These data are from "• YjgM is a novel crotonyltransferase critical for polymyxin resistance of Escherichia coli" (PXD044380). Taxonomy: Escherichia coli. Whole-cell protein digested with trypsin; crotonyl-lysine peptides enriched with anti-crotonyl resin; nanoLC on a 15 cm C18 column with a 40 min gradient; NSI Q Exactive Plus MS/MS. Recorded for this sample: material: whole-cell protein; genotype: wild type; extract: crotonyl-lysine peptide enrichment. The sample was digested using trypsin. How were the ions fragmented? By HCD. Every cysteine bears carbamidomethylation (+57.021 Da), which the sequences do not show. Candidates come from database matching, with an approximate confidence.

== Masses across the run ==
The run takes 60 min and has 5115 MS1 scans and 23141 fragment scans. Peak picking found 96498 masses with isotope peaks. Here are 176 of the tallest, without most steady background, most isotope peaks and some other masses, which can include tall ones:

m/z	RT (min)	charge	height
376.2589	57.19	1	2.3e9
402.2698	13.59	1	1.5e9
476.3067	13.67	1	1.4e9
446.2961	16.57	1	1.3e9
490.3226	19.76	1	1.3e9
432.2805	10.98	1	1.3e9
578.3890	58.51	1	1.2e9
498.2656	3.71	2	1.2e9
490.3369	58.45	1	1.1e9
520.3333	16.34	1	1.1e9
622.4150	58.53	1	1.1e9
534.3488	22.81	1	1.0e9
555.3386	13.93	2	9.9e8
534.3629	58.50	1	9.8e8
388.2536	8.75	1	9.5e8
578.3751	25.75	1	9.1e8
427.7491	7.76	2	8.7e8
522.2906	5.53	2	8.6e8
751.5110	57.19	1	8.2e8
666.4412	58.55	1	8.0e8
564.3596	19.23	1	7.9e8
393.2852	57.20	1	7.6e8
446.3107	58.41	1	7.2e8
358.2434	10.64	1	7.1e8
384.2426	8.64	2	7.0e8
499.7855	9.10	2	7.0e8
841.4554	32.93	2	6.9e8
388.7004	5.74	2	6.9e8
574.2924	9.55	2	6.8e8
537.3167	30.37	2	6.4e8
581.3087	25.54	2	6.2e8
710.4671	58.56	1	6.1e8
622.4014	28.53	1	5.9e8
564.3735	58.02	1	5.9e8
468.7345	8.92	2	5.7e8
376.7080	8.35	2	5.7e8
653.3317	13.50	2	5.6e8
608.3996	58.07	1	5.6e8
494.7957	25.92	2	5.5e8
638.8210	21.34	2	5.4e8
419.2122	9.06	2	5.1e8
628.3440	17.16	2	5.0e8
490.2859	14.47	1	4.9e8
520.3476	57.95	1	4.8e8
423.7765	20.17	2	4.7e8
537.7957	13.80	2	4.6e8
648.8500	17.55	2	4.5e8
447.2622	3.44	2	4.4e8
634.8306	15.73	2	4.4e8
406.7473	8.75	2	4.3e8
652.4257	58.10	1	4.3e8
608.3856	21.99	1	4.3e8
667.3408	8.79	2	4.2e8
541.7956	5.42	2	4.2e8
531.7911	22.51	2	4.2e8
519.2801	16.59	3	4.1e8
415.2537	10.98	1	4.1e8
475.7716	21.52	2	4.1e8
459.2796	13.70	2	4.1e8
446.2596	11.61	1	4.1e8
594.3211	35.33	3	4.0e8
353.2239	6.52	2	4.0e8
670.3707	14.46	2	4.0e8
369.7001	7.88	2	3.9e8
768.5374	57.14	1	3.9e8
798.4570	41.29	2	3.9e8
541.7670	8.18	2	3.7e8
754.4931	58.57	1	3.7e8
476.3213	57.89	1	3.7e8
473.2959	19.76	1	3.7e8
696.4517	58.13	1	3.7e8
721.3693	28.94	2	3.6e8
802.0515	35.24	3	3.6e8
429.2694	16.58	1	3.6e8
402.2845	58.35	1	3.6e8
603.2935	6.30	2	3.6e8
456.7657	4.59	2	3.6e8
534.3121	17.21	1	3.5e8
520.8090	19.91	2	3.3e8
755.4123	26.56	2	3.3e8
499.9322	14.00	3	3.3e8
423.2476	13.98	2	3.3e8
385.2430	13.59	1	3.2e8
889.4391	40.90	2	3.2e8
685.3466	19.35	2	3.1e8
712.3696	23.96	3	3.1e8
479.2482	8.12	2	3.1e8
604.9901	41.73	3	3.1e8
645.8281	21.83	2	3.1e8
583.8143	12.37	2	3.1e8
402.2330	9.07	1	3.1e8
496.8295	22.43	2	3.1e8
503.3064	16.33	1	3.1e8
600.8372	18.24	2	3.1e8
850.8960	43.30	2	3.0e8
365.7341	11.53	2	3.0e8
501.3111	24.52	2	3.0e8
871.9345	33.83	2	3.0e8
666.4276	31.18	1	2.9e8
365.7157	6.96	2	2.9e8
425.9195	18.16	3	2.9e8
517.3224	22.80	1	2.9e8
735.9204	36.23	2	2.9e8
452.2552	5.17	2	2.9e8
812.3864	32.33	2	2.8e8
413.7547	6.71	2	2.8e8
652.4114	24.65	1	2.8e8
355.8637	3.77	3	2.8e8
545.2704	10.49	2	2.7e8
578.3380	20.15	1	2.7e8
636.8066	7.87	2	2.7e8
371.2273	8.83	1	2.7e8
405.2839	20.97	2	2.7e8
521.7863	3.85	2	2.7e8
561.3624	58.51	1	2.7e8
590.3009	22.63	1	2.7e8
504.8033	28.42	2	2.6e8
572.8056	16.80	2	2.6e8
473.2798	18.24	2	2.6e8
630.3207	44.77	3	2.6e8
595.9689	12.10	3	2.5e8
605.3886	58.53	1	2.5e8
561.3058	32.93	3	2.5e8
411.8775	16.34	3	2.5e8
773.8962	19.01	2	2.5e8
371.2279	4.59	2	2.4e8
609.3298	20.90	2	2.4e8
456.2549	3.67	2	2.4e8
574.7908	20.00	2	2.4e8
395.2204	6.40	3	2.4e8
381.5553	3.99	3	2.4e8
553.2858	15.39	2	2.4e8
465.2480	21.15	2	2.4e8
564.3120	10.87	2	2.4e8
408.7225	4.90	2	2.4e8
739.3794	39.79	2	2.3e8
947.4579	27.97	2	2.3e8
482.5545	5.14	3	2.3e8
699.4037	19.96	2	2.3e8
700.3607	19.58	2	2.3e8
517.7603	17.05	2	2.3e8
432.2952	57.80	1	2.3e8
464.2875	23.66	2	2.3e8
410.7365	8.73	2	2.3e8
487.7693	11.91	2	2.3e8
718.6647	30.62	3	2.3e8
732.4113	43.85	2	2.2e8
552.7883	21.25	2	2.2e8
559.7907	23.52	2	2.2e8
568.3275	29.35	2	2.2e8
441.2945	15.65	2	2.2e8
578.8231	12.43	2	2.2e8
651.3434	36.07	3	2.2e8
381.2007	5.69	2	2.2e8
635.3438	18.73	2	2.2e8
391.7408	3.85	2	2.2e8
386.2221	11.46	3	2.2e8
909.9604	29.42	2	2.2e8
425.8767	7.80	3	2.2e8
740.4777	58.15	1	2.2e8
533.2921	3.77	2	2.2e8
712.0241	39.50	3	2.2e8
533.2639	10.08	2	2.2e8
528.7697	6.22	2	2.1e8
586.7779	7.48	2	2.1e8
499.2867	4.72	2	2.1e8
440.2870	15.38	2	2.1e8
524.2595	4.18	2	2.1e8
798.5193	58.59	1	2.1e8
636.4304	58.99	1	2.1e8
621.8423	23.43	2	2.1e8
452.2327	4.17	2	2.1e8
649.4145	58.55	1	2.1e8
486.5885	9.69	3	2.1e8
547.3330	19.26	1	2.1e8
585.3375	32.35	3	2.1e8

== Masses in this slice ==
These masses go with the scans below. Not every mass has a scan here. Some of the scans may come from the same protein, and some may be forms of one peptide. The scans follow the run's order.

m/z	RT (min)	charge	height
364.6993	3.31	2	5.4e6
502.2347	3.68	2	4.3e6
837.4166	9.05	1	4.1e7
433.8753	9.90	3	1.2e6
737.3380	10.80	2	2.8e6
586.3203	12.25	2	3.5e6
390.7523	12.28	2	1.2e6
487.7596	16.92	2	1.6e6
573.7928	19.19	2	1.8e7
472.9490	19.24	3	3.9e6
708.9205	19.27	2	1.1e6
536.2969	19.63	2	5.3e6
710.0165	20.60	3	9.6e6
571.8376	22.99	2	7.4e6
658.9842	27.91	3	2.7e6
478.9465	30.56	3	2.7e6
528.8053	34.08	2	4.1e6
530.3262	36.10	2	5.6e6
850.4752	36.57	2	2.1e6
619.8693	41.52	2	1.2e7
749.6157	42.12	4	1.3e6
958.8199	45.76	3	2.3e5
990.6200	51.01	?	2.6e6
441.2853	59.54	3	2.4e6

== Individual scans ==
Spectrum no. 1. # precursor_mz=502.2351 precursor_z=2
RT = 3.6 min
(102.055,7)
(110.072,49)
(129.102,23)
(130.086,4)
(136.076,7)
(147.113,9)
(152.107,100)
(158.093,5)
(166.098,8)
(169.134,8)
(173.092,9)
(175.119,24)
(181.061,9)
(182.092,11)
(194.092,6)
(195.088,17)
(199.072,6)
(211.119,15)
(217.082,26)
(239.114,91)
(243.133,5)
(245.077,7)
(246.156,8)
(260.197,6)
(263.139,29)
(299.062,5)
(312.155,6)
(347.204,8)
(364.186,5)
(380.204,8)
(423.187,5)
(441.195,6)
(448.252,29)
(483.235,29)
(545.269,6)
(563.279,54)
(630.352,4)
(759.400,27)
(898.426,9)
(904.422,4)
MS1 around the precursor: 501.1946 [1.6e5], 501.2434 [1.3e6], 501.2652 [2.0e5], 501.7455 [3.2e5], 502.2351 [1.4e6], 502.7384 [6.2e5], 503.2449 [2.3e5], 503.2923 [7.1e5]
Peak assignments:
mz,ion
175.119,y1 +R
246.156,y2 +A
347.204,y3 +T
448.252,y4 +T
563.279,y5 +D
759.400,y6 +K(+68.03)
380.204,y6²⁺
245.077,b2 +DE
441.195,b3 +K(+68.03)
158.093,y1-NH3
545.269,y5-H2O
423.187,b3-H2O
217.082,a2
102.055,immonium E
Putative peptide: DEK(+68.03)DTTAR (0.90)

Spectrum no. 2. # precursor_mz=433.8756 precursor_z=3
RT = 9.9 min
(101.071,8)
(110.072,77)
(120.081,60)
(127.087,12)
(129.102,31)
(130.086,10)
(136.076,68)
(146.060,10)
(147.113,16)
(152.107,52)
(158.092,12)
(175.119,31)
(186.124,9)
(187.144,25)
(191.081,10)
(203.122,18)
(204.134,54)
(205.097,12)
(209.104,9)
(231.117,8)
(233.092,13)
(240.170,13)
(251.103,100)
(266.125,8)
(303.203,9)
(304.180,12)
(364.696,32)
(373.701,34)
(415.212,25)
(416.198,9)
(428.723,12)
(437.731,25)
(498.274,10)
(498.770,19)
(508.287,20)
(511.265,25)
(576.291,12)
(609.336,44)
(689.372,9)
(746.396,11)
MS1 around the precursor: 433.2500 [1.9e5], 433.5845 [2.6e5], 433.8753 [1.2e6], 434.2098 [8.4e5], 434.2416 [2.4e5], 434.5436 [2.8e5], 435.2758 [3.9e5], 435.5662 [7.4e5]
Peak assignments: no assignments
Putative peptide: no confident match

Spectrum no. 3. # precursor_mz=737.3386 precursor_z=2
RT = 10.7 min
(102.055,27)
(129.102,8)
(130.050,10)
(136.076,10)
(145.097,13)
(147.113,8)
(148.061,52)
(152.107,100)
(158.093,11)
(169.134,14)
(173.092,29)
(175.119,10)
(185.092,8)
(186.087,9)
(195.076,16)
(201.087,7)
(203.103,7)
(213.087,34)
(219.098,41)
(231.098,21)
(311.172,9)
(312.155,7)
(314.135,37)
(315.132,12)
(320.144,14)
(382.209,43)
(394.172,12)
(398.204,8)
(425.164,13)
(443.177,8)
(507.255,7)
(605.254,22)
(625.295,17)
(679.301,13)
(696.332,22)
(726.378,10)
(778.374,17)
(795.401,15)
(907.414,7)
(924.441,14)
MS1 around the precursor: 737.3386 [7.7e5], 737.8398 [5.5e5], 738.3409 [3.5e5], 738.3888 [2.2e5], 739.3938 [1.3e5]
Peak assignments:
mz,ion
148.061,y1 +E
219.098,y2 +A
320.144,y3 +T
186.087,b2 +NA
382.209,b3 +K(+68.03)
625.295,b5 +NE
696.332,b6 +A
795.401,b7 +V
398.204,b7²⁺
924.441,b8 +E
130.050,y1-H2O
201.087,y2-H2O
679.301,b6-NH3
778.374,b7-NH3
907.414,b8-NH3
158.093,a2
145.097,int. TA-CO
173.092,int. TA
203.103,int. ET-CO
213.087,int. ET-H2O
231.098,int. ET
311.172,int. K(+68.03)N
315.132,int. NEA
102.055,immonium E
Putative peptide: NAK(+68.03)NEAVETETAE (0.99)

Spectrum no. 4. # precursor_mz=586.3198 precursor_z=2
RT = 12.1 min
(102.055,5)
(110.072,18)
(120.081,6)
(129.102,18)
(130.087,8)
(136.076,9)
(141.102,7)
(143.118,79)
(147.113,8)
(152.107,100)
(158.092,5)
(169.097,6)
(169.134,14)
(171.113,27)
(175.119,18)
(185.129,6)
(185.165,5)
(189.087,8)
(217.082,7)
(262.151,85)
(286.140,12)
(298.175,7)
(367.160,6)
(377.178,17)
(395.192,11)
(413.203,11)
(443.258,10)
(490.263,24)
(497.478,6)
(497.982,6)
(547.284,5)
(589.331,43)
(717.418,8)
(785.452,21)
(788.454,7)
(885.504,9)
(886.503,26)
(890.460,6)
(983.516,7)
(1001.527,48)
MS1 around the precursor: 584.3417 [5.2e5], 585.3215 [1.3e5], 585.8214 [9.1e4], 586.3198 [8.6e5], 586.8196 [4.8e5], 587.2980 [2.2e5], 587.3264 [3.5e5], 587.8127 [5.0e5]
Peak assignments:
mz,ion
175.119,y1 +R
262.151,y2 +S
377.178,y3 +D
490.263,y4 +I
589.331,y5 +V
785.452,y6 +K(+68.03)
886.503,y7 +T
1001.527,y8 +D
171.113,b2 +AV
286.140,b3 +D
158.092,y1-NH3
983.516,y8-H2O
143.118,a2
189.087,int. DT-CO
217.082,int. DT
298.175,int. TK(+68.03)
395.192,int. DTK(+68.03)-H2O
413.203,int. DTK(+68.03)
Putative peptide: AVDTK(+68.03)VIDSR (0.90)

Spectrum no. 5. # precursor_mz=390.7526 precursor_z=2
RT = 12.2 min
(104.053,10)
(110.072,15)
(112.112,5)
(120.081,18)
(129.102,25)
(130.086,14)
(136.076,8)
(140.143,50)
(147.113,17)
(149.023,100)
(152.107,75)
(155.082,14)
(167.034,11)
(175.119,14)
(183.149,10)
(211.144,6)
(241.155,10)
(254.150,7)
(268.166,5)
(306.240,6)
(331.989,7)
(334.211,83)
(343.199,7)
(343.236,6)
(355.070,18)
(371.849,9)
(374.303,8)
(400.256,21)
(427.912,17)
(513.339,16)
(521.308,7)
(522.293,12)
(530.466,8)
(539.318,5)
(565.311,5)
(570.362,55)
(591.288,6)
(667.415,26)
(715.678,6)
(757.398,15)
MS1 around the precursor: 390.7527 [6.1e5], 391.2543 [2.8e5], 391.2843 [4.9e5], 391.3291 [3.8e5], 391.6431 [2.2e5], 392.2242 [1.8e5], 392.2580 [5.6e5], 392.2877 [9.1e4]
Peak assignments:
mz,ion
147.113,y1 +K
343.236,y2 +K(+68.03)
400.256,y3 +G
513.339,y4 +I
570.362,y5 +G
667.415,y6 +P
334.211,y6²⁺
211.144,b2 +LP
268.166,b3 +G
129.102,y1-H2O
130.086,y1-NH3
183.149,a2
521.308,int. PGIGK(+68.03)
Putative peptide: LPGIGK(+68.03)K (0.99)

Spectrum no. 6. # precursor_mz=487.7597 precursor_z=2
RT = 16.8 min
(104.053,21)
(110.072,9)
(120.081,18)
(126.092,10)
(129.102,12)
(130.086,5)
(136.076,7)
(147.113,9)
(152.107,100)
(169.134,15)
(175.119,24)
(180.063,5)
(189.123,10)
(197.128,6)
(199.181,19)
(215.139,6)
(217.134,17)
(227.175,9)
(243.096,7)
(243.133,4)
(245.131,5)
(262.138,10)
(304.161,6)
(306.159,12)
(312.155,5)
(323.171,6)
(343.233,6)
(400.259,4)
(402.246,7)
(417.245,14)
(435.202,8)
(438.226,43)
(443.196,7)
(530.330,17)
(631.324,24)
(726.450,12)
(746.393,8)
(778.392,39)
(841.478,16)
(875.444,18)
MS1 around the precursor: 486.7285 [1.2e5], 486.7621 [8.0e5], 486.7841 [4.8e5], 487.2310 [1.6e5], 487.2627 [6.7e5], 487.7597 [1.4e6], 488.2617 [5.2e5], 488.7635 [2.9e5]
Peak assignments:
mz,ion
175.119,y1 +R
306.159,y2 +M
435.202,y3 +E
631.324,y4 +K(+68.03)
778.392,y5 +F
875.444,y6 +P
438.226,y6²⁺
197.128,b2 +VP
169.134,a2
104.053,immonium M
120.081,immonium F
Putative peptide: VPFK(+68.03)EMR (0.99)

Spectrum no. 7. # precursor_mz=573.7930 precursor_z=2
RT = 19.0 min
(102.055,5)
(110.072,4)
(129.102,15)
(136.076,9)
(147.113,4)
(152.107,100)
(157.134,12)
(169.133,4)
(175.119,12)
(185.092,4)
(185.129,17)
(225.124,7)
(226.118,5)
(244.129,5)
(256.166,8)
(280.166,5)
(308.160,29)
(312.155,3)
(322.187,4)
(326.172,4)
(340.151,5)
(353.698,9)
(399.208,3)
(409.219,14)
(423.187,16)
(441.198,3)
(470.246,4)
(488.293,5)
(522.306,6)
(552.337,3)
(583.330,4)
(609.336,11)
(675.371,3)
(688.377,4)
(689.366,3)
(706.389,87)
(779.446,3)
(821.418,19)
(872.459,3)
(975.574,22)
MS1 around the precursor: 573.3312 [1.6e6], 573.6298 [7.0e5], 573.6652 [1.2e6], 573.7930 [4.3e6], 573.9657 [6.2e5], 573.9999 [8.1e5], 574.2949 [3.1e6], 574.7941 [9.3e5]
Peak assignments:
mz,ion
175.119,y1 +R
322.187,y2 +F
409.219,y3 +S
522.306,y4 +L
609.336,y5 +S
706.389,y6 +P
353.698,y6²⁺
821.418,y7 +D
326.172,b2 +EK(+68.03)
441.198,b3 +D
688.377,y6-H2O
689.366,y6-NH3
308.160,b2-H2O
423.187,b3-H2O
102.055,a1
185.092,int. PS
312.155,int. K(+68.03)D
Putative peptide: EK(+68.03)DPSLSFR (0.99)

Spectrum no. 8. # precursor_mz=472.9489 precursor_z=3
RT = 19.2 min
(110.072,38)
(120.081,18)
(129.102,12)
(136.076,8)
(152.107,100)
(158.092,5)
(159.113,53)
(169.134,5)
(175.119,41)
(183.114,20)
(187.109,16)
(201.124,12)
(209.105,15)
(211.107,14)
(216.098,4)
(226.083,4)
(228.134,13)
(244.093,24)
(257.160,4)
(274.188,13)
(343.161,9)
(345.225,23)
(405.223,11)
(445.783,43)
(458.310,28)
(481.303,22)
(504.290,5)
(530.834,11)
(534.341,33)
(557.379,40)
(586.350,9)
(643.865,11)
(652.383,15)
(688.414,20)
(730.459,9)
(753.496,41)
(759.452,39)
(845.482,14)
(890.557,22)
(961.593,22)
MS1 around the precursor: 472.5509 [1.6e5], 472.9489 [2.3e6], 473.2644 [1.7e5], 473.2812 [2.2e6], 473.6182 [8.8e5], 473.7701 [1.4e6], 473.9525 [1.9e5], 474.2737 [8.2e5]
Peak assignments:
mz,ion
175.119,y1 +R
274.188,y2 +V
345.225,y3 +A
458.310,y4 +I
557.379,y5 +V
753.496,y6 +K(+68.03)
890.557,y7 +H
445.783,y7²⁺
961.593,y8 +A
481.303,y8²⁺
530.834,y9²⁺ +V
652.383,y11²⁺ +NE
228.134,b2 +LN
158.092,y1-NH3
257.160,y2-NH3
586.350,y10-H2O²⁺
643.865,y11-NH3²⁺
211.107,b2-NH3
209.105,int. AH
216.098,int. NE-CO
226.083,int. NE-H2O
244.093,int. NE
343.161,int. NEV
405.223,int. AHK(+68.03)
504.290,int. VAHK(+68.03)
110.072,immonium H
Putative peptide: LNEVAHK(+68.03)VIAVR (0.99)

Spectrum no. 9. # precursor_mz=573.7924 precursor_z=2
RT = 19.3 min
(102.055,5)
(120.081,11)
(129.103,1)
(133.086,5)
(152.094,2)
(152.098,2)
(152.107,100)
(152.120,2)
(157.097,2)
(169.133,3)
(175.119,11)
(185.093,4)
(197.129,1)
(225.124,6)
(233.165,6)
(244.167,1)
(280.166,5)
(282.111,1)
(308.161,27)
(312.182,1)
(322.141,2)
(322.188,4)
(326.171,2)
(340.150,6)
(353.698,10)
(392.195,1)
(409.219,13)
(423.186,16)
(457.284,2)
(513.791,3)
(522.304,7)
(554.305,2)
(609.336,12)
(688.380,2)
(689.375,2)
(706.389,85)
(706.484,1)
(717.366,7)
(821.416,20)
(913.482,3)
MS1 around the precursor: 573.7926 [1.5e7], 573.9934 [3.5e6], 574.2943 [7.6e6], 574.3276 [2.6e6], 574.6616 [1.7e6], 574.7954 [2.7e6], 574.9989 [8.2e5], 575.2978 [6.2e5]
Same precursor as scan 7 and at about the same time. Shared peaks include that scan's y1, y2, y3, y4, y5, y6, y6²⁺ and y7.
Peak assignments:
mz,ion
175.119,y1 +R
322.188,y2 +F
409.219,y3 +S
522.304,y4 +L
609.336,y5 +S
706.389,y6 +P
353.698,y6²⁺
821.416,y7 +D
326.171,b2 +EK(+68.03)
392.195,y3-NH3
688.380,y6-H2O
308.161,b2-H2O
423.186,b3-H2O
102.055,a1
157.097,int. PS-CO
185.093,int. PS
120.081,immonium F
Putative peptide: EK(+68.03)DPSLSFR (0.99)

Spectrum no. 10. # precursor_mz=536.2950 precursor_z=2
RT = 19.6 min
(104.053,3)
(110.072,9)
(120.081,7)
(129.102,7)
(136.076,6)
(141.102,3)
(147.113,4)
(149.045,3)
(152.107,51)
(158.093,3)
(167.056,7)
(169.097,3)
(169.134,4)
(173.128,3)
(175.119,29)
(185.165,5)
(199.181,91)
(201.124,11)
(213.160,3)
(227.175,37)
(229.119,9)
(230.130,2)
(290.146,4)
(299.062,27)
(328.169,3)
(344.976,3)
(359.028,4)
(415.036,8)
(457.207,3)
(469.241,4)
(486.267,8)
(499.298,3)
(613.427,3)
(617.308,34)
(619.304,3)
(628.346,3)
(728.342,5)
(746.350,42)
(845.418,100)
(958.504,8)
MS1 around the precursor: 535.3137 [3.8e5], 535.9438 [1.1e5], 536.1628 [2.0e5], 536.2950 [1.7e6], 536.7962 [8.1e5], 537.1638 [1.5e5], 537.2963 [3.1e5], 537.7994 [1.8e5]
Peak assignments:
mz,ion
175.119,y1 +R
290.146,y2 +D
486.267,y3 +K(+68.03)
617.308,y4 +M
746.350,y5 +E
845.418,y6 +V
958.504,y7 +I
227.175,b2 +LI
158.093,y1-NH3
469.241,y3-NH3
728.342,y5-H2O
199.181,a2
185.165,int. IV-CO
201.124,int. VE-CO
213.160,int. IV
229.119,int. VE
328.169,int. MK(+68.03)
104.053,immonium M
Putative peptide: LIVEMK(+68.03)DR (0.99)

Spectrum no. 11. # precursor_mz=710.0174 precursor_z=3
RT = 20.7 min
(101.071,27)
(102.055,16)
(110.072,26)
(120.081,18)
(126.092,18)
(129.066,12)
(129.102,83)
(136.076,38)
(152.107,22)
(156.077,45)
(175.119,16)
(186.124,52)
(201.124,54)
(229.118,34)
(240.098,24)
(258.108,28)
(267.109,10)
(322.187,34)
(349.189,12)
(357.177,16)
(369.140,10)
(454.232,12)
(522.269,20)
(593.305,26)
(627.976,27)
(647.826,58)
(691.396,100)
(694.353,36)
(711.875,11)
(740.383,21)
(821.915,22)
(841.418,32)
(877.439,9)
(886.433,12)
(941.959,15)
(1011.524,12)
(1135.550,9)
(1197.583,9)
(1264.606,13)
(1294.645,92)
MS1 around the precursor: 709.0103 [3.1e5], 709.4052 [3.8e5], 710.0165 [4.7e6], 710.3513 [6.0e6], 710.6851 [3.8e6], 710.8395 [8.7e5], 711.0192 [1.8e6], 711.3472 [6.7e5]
Peak assignments: no assignments
Putative peptide: unassigned

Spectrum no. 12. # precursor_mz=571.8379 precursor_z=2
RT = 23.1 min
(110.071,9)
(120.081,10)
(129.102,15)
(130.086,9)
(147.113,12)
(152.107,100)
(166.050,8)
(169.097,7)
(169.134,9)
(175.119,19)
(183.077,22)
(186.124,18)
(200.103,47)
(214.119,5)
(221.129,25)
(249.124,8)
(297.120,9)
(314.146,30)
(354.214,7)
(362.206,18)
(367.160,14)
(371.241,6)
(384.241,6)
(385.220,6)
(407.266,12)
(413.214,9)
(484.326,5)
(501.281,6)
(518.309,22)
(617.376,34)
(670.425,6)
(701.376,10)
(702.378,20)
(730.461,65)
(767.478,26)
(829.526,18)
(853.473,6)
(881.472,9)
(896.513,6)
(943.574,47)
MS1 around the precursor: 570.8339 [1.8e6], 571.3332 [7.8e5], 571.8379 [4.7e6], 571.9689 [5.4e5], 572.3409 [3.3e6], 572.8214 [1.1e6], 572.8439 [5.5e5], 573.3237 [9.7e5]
Peak assignments:
mz,ion
175.119,y1 +R
371.241,y2 +K(+68.03)
518.309,y3 +F
617.376,y4 +V
730.461,y5 +I
829.526,y6 +V
943.574,y7 +N
200.103,b2 +AQ
314.146,b3 +N
413.214,b4 +V
354.214,y2-NH3
501.281,y3-NH3
183.077,b2-NH3
297.120,b3-NH3
385.220,a4
186.124,int. NV-CO
214.119,int. NV
120.081,immonium F
Putative peptide: AQNVIVFK(+68.03)R (0.99)

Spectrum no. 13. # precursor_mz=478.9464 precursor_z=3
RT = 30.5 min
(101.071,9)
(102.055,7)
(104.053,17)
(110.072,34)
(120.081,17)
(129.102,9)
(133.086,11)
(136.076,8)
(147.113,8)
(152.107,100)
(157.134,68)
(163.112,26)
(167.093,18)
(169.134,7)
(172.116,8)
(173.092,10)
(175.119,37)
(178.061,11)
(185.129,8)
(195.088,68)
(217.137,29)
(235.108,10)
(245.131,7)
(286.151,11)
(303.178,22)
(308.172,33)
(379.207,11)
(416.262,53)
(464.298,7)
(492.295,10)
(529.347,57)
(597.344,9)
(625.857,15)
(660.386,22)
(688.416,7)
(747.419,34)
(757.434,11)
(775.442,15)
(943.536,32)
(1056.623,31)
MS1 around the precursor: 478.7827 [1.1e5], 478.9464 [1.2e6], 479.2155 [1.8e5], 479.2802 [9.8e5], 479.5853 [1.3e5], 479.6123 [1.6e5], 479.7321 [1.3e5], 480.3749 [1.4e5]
Peak assignments:
mz,ion
175.119,y1 +R
303.178,y2 +Q
416.262,y3 +L
529.347,y4 +L
660.386,y5 +M
747.419,y6 +S
943.536,y7 +K(+68.03)
1056.623,y8 +I
597.344,y9²⁺ +H
625.857,y10²⁺ +G
185.129,b2 +AI
379.207,b4 +GH
492.295,b5 +I
688.416,b6 +K(+68.03)
775.442,b7 +S
286.151,y2-NH3
757.434,b7-H2O
157.134,a2
464.298,a5
167.093,int. GH-CO
195.088,int. GH
217.137,int. ML-CO
245.131,int. ML
308.172,int. IGH
101.071,immonium Q
104.053,immonium M
110.072,immonium H
Putative peptide: AIGHIK(+68.03)SMLLQR (0.99)

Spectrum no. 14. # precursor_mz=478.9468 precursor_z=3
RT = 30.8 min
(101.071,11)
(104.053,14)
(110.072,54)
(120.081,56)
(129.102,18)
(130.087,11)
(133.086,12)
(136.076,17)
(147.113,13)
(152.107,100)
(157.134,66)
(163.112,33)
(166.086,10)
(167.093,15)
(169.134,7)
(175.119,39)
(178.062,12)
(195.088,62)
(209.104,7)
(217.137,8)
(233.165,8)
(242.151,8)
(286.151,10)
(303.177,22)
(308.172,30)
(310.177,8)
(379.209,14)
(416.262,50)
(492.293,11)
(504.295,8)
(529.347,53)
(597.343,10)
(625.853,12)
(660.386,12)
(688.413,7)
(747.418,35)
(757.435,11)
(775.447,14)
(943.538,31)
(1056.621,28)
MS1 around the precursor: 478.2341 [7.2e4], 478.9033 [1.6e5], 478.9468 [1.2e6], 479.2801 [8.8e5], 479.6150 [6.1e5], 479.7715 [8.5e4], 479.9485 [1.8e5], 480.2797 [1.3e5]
The same precursor as scan 13 and at about the same time. The peaks in common include that scan's y3, y4, y5, y6, y7, y8, y9²⁺ and y10²⁺.
Peak assignments:
mz,ion
175.119,y1 +R
303.177,y2 +Q
416.262,y3 +L
529.347,y4 +L
660.386,y5 +M
747.418,y6 +S
943.538,y7 +K(+68.03)
1056.621,y8 +I
597.343,y9²⁺ +H
625.853,y10²⁺ +G
242.151,b3 +AIG
379.209,b4 +H
492.293,b5 +I
688.413,b6 +K(+68.03)
775.447,b7 +S
286.151,y2-NH3
757.435,b7-H2O
157.134,a2
167.093,int. GH-CO
195.088,int. GH
308.172,int. IGH
504.295,int. GHIK(+68.03)
101.071,immonium Q
104.053,immonium M
110.072,immonium H
Putative peptide: AIGHIK(+68.03)SMLLQR (0.99)

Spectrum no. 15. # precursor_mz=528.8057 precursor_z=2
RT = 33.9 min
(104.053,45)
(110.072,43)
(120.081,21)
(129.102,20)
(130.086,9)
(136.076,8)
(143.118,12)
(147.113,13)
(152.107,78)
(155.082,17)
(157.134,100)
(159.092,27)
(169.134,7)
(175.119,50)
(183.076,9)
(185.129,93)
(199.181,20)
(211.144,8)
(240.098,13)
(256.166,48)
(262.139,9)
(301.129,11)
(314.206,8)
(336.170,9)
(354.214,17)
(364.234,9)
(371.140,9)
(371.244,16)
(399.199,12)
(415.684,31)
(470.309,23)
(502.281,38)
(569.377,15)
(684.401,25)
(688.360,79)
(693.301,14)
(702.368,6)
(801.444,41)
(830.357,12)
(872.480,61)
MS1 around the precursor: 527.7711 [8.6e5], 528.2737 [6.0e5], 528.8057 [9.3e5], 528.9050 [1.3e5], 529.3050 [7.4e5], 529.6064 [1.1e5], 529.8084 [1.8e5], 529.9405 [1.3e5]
Peak assignments:
mz,ion
175.119,y1 +R
371.244,y2 +K(+68.03)
502.281,y3 +M
688.360,y4 +W
801.444,y5 +L
872.480,y6 +A
185.129,b2 +AL
256.166,b3 +A
354.214,y2-NH3
336.170,y4-NH3²⁺
157.134,a2
104.053,immonium M
159.092,immonium W
Putative peptide: ALALWMK(+68.03)R (0.99)

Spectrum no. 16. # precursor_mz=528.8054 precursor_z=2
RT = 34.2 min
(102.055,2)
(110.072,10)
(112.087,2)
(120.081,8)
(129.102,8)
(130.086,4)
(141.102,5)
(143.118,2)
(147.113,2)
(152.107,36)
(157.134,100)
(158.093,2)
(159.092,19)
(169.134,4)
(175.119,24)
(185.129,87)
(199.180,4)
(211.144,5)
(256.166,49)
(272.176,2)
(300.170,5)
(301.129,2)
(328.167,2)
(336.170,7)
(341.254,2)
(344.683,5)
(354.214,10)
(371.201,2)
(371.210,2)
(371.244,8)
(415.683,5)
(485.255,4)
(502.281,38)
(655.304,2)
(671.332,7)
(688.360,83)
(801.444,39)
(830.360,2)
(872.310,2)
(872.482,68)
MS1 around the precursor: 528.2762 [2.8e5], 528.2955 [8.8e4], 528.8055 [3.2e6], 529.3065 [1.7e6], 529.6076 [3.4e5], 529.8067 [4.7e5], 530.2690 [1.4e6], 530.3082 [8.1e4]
Same precursor as scan 15 and at about the same time. The peaks in common include scan 15's b2, b3, y1, y2, y3, y4, y5 and y6.
Peak assignments:
mz,ion
175.119,y1 +R
371.244,y2 +K(+68.03)
502.281,y3 +M
688.360,y4 +W
344.683,y4²⁺
801.444,y5 +L
872.482,y6 +A
185.129,b2 +AL
256.166,b3 +A
158.093,y1-NH3
354.214,y2-NH3
485.255,y3-NH3
671.332,y4-NH3
336.170,y4-NH3²⁺
157.134,a2
272.176,int. LW-CO
300.170,int. LW
328.167,int. MK(+68.03)
371.210,int. ALW
112.087,immonium R-NH3
159.092,immonium W
Putative peptide: ALALWMK(+68.03)R (0.99)

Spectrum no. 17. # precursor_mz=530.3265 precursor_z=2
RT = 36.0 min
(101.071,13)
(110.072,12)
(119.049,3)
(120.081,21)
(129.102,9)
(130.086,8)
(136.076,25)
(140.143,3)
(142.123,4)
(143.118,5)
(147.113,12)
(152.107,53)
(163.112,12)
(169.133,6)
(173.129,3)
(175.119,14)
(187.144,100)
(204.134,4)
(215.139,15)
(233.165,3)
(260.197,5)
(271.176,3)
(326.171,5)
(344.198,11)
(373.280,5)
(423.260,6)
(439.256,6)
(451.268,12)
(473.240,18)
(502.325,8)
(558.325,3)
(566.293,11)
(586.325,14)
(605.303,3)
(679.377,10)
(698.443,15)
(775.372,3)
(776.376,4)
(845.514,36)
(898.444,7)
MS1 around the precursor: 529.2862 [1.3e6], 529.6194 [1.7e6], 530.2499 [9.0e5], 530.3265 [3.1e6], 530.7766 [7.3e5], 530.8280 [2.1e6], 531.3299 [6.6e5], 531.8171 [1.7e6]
Peak assignments:
mz,ion
147.113,y1 +K
260.197,y2 +I
373.280,y3 +L
502.325,y4 +E
698.443,y5 +K(+68.03)
845.514,y6 +F
423.260,y6²⁺
215.139,b2 +TL
558.325,b4 +FK(+68.03)
129.102,y1-H2O
130.086,y1-NH3
344.198,b3-H2O
187.144,a2
326.171,int. K(+68.03)E
439.256,int. K(+68.03)EL
473.240,int. FK(+68.03)E
586.325,int. LFK(+68.03)E
120.081,immonium F
Putative peptide: TLFK(+68.03)ELIK (0.99)

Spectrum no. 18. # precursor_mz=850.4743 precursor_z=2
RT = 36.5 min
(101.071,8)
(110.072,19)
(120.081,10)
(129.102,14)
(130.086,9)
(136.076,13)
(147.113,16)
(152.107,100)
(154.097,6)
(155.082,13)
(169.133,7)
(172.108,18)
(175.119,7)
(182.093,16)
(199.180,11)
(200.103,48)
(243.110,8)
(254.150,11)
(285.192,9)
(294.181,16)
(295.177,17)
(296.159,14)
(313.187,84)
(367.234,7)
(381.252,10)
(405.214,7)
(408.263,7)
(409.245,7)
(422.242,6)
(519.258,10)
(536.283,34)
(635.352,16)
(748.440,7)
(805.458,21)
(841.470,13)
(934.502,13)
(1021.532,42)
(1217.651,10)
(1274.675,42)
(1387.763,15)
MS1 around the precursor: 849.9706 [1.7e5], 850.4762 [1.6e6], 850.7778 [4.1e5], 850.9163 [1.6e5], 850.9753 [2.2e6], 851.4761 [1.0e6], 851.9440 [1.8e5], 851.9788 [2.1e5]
Peak assignments:
mz,ion
147.113,y1 +K
294.181,y2 +F
422.242,y3 +Q
536.283,y4 +N
635.352,y5 +V
748.440,y6 +L
805.458,y7 +G
934.502,y8 +E
1021.532,y9 +S
1217.651,y10 +K(+68.03)
1274.675,y11 +G
1387.763,y12 +I
200.103,b2 +QA
313.187,b3 +L
129.102,y1-H2O
130.086,y1-NH3
405.214,y3-NH3
519.258,y4-NH3
182.093,b2-H2O
295.177,b3-H2O
296.159,b3-NH3
408.263,b4-H2O
409.245,b4-NH3
101.071,a1
172.108,a2
285.192,a3
841.470,precursor-H2O²⁺
243.110,int. NQ
254.150,int. GK(+68.03)
367.234,int. IGK(+68.03)
120.081,immonium F
Putative peptide: QALIGK(+68.03)SEGLVNQFK (0.99)

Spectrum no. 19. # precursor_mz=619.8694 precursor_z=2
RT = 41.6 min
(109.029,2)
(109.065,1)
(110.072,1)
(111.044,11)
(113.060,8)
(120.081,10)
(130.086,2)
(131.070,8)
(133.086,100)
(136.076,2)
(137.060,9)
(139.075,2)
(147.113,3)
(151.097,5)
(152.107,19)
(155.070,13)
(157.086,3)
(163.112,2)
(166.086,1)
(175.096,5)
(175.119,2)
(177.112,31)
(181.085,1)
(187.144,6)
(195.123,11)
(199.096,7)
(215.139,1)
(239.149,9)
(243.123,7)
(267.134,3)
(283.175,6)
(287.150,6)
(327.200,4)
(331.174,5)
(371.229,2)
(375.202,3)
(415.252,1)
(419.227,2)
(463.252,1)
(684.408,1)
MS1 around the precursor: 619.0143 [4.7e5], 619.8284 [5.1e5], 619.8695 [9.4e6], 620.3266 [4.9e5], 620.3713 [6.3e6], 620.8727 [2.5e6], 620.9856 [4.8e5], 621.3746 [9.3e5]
Peak assignments: no assignments
Putative peptide: no reliable match

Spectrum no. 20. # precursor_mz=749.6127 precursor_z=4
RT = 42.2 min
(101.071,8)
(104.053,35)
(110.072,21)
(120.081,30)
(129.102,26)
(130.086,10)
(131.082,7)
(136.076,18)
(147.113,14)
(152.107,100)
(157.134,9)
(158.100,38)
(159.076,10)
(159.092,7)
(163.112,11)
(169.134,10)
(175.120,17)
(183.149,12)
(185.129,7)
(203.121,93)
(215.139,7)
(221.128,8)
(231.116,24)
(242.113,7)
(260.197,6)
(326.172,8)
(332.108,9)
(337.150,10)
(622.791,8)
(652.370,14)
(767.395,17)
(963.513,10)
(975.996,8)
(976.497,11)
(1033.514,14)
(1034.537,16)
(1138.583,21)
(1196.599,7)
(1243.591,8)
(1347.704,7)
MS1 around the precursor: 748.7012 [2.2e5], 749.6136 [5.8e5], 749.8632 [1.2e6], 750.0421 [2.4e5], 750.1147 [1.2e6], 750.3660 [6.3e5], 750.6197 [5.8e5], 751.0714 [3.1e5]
Peak assignments:
mz,ion
147.113,y1 +K
260.197,y2 +I
652.370,y6
767.395,y7 +D
963.513,y8 +K(+68.03)
1347.704,y12
975.996,y17²⁺
1033.514,y18²⁺ +D
1138.583,y20²⁺ +PI
231.116,b2 +MV
129.102,y1-H2O
130.086,y1-NH3
203.121,a2
131.082,int. GT-CO
157.134,int. IA-CO
159.076,int. GT
185.129,int. IA
215.139,int. TI
326.172,int. DPI
332.108,int. TDD
104.053,immonium M
110.072,immonium H
120.081,immonium F
976.497,y17²⁺+i
Putative peptide: MVGTTDDPIDSLEHHAEIAK(+68.03)DGSFTIK (0.90)

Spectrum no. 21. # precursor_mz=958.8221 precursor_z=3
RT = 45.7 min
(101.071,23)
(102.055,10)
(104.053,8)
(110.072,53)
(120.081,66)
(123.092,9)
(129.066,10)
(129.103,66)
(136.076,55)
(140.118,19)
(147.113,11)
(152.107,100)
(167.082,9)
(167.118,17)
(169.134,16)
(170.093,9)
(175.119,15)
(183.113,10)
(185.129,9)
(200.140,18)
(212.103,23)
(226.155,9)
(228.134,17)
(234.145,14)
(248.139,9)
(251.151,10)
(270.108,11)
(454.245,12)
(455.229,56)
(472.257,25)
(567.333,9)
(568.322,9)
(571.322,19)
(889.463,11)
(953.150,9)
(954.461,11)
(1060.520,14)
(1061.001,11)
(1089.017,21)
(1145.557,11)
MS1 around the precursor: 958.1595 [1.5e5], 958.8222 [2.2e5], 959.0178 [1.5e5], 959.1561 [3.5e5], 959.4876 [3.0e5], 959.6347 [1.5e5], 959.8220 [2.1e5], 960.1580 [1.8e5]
Peak assignments:
mz,ion
147.113,y1 +K
234.145,y2 +S
954.461,y17²⁺
1089.017,y20²⁺ +GPD
1145.557,y21²⁺ +L
472.257,b3 +QFK(+68.03)
129.103,y1-H2O
454.245,b3-H2O
455.229,b3-NH3
567.333,b4-H2O
101.071,a1
248.139,a2
953.150,precursor-NH3³⁺
270.108,int. GPD
102.055,immonium E
104.053,immonium M
120.081,immonium F
Putative peptide: QFK(+68.03)LLGPDVGFDSINDRPMAEELSK (0.90)

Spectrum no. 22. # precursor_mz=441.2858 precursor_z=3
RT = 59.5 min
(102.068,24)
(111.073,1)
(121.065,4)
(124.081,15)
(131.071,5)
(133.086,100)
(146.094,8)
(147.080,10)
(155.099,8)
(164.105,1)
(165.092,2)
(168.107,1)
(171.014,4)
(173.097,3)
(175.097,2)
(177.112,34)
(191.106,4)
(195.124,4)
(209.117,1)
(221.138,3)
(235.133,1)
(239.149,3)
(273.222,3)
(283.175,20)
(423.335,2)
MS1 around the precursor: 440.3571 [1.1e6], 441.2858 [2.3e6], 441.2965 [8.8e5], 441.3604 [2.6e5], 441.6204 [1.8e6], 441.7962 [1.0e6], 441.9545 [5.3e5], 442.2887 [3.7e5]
Peak assignments: no assignments
Putative peptide: no reliable match

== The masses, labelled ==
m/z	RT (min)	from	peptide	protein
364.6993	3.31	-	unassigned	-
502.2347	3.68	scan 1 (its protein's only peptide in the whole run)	DEK(+68.03)DTTAR	slmA (rests on one peptide)
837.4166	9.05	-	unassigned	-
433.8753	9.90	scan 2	unassigned	-
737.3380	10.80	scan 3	NAK(+68.03)NEAVETETAE	yfcD
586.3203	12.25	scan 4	AVDTK(+68.03)VIDSR	nrdR
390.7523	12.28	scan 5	LPGIGK(+68.03)K	ruvA
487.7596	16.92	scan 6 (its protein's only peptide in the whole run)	VPFK(+68.03)EMR	cysZ (rests on one peptide)
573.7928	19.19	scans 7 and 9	EK(+68.03)DPSLSFR	sdhB
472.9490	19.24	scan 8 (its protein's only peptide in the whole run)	LNEVAHK(+68.03)VIAVR	yfcE (rests on one peptide)
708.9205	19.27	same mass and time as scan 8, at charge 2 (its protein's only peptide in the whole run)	LNEVAHK(+68.03)VIAVR	yfcE (rests on one peptide)
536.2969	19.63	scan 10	LIVEMK(+68.03)DR	ruvA
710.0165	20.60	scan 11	unassigned	-
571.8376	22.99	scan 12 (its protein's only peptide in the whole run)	AQNVIVFK(+68.03)R	pntB (rests on one peptide)
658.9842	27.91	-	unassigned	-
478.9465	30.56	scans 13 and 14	AIGHIK(+68.03)SMLLQR	sdhB
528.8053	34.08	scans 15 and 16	ALALWMK(+68.03)R	yfcD
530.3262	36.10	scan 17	TLFK(+68.03)ELIK	ruvA
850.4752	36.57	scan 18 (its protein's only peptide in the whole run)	QALIGK(+68.03)SEGLVNQFK	flgK (rests on one peptide)
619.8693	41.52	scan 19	unassigned	-
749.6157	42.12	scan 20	MVGTTDDPIDSLEHHAEIAK(+68.03)DGSFTIK	uxaC
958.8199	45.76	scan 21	QFK(+68.03)LLGPDVGFDSINDRPMAEELSK	uxaC
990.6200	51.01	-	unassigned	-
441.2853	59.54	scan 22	unassigned	-

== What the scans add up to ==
- Scans 3, 15 and 16: 2 peptides of Uncharacterized Nudix hydrolase YfcD (yfcD, P65558). These scans cover residues 160-180 of its 180 residues.
- Scans 5, 10 and 17: 3 peptides of Holliday junction branch migration complex subunit RuvA (ruvA, P0A811). These scans cover residues 70-77, 113-119 and 124-131 of its 203 residues.
- Scans 7, 9, 13 and 14: 2 peptides of Succinate dehydrogenase iron-sulfur subunit (sdhB, P07014). These scans cover residues 44-52 and 225-236 of its 238 residues.
- Scans 20 and 21: 2 peptides of Uronate isomerase (uxaC, Q8XAI7). These scans cover residues 153-179 and 308-332 of its 470 residues.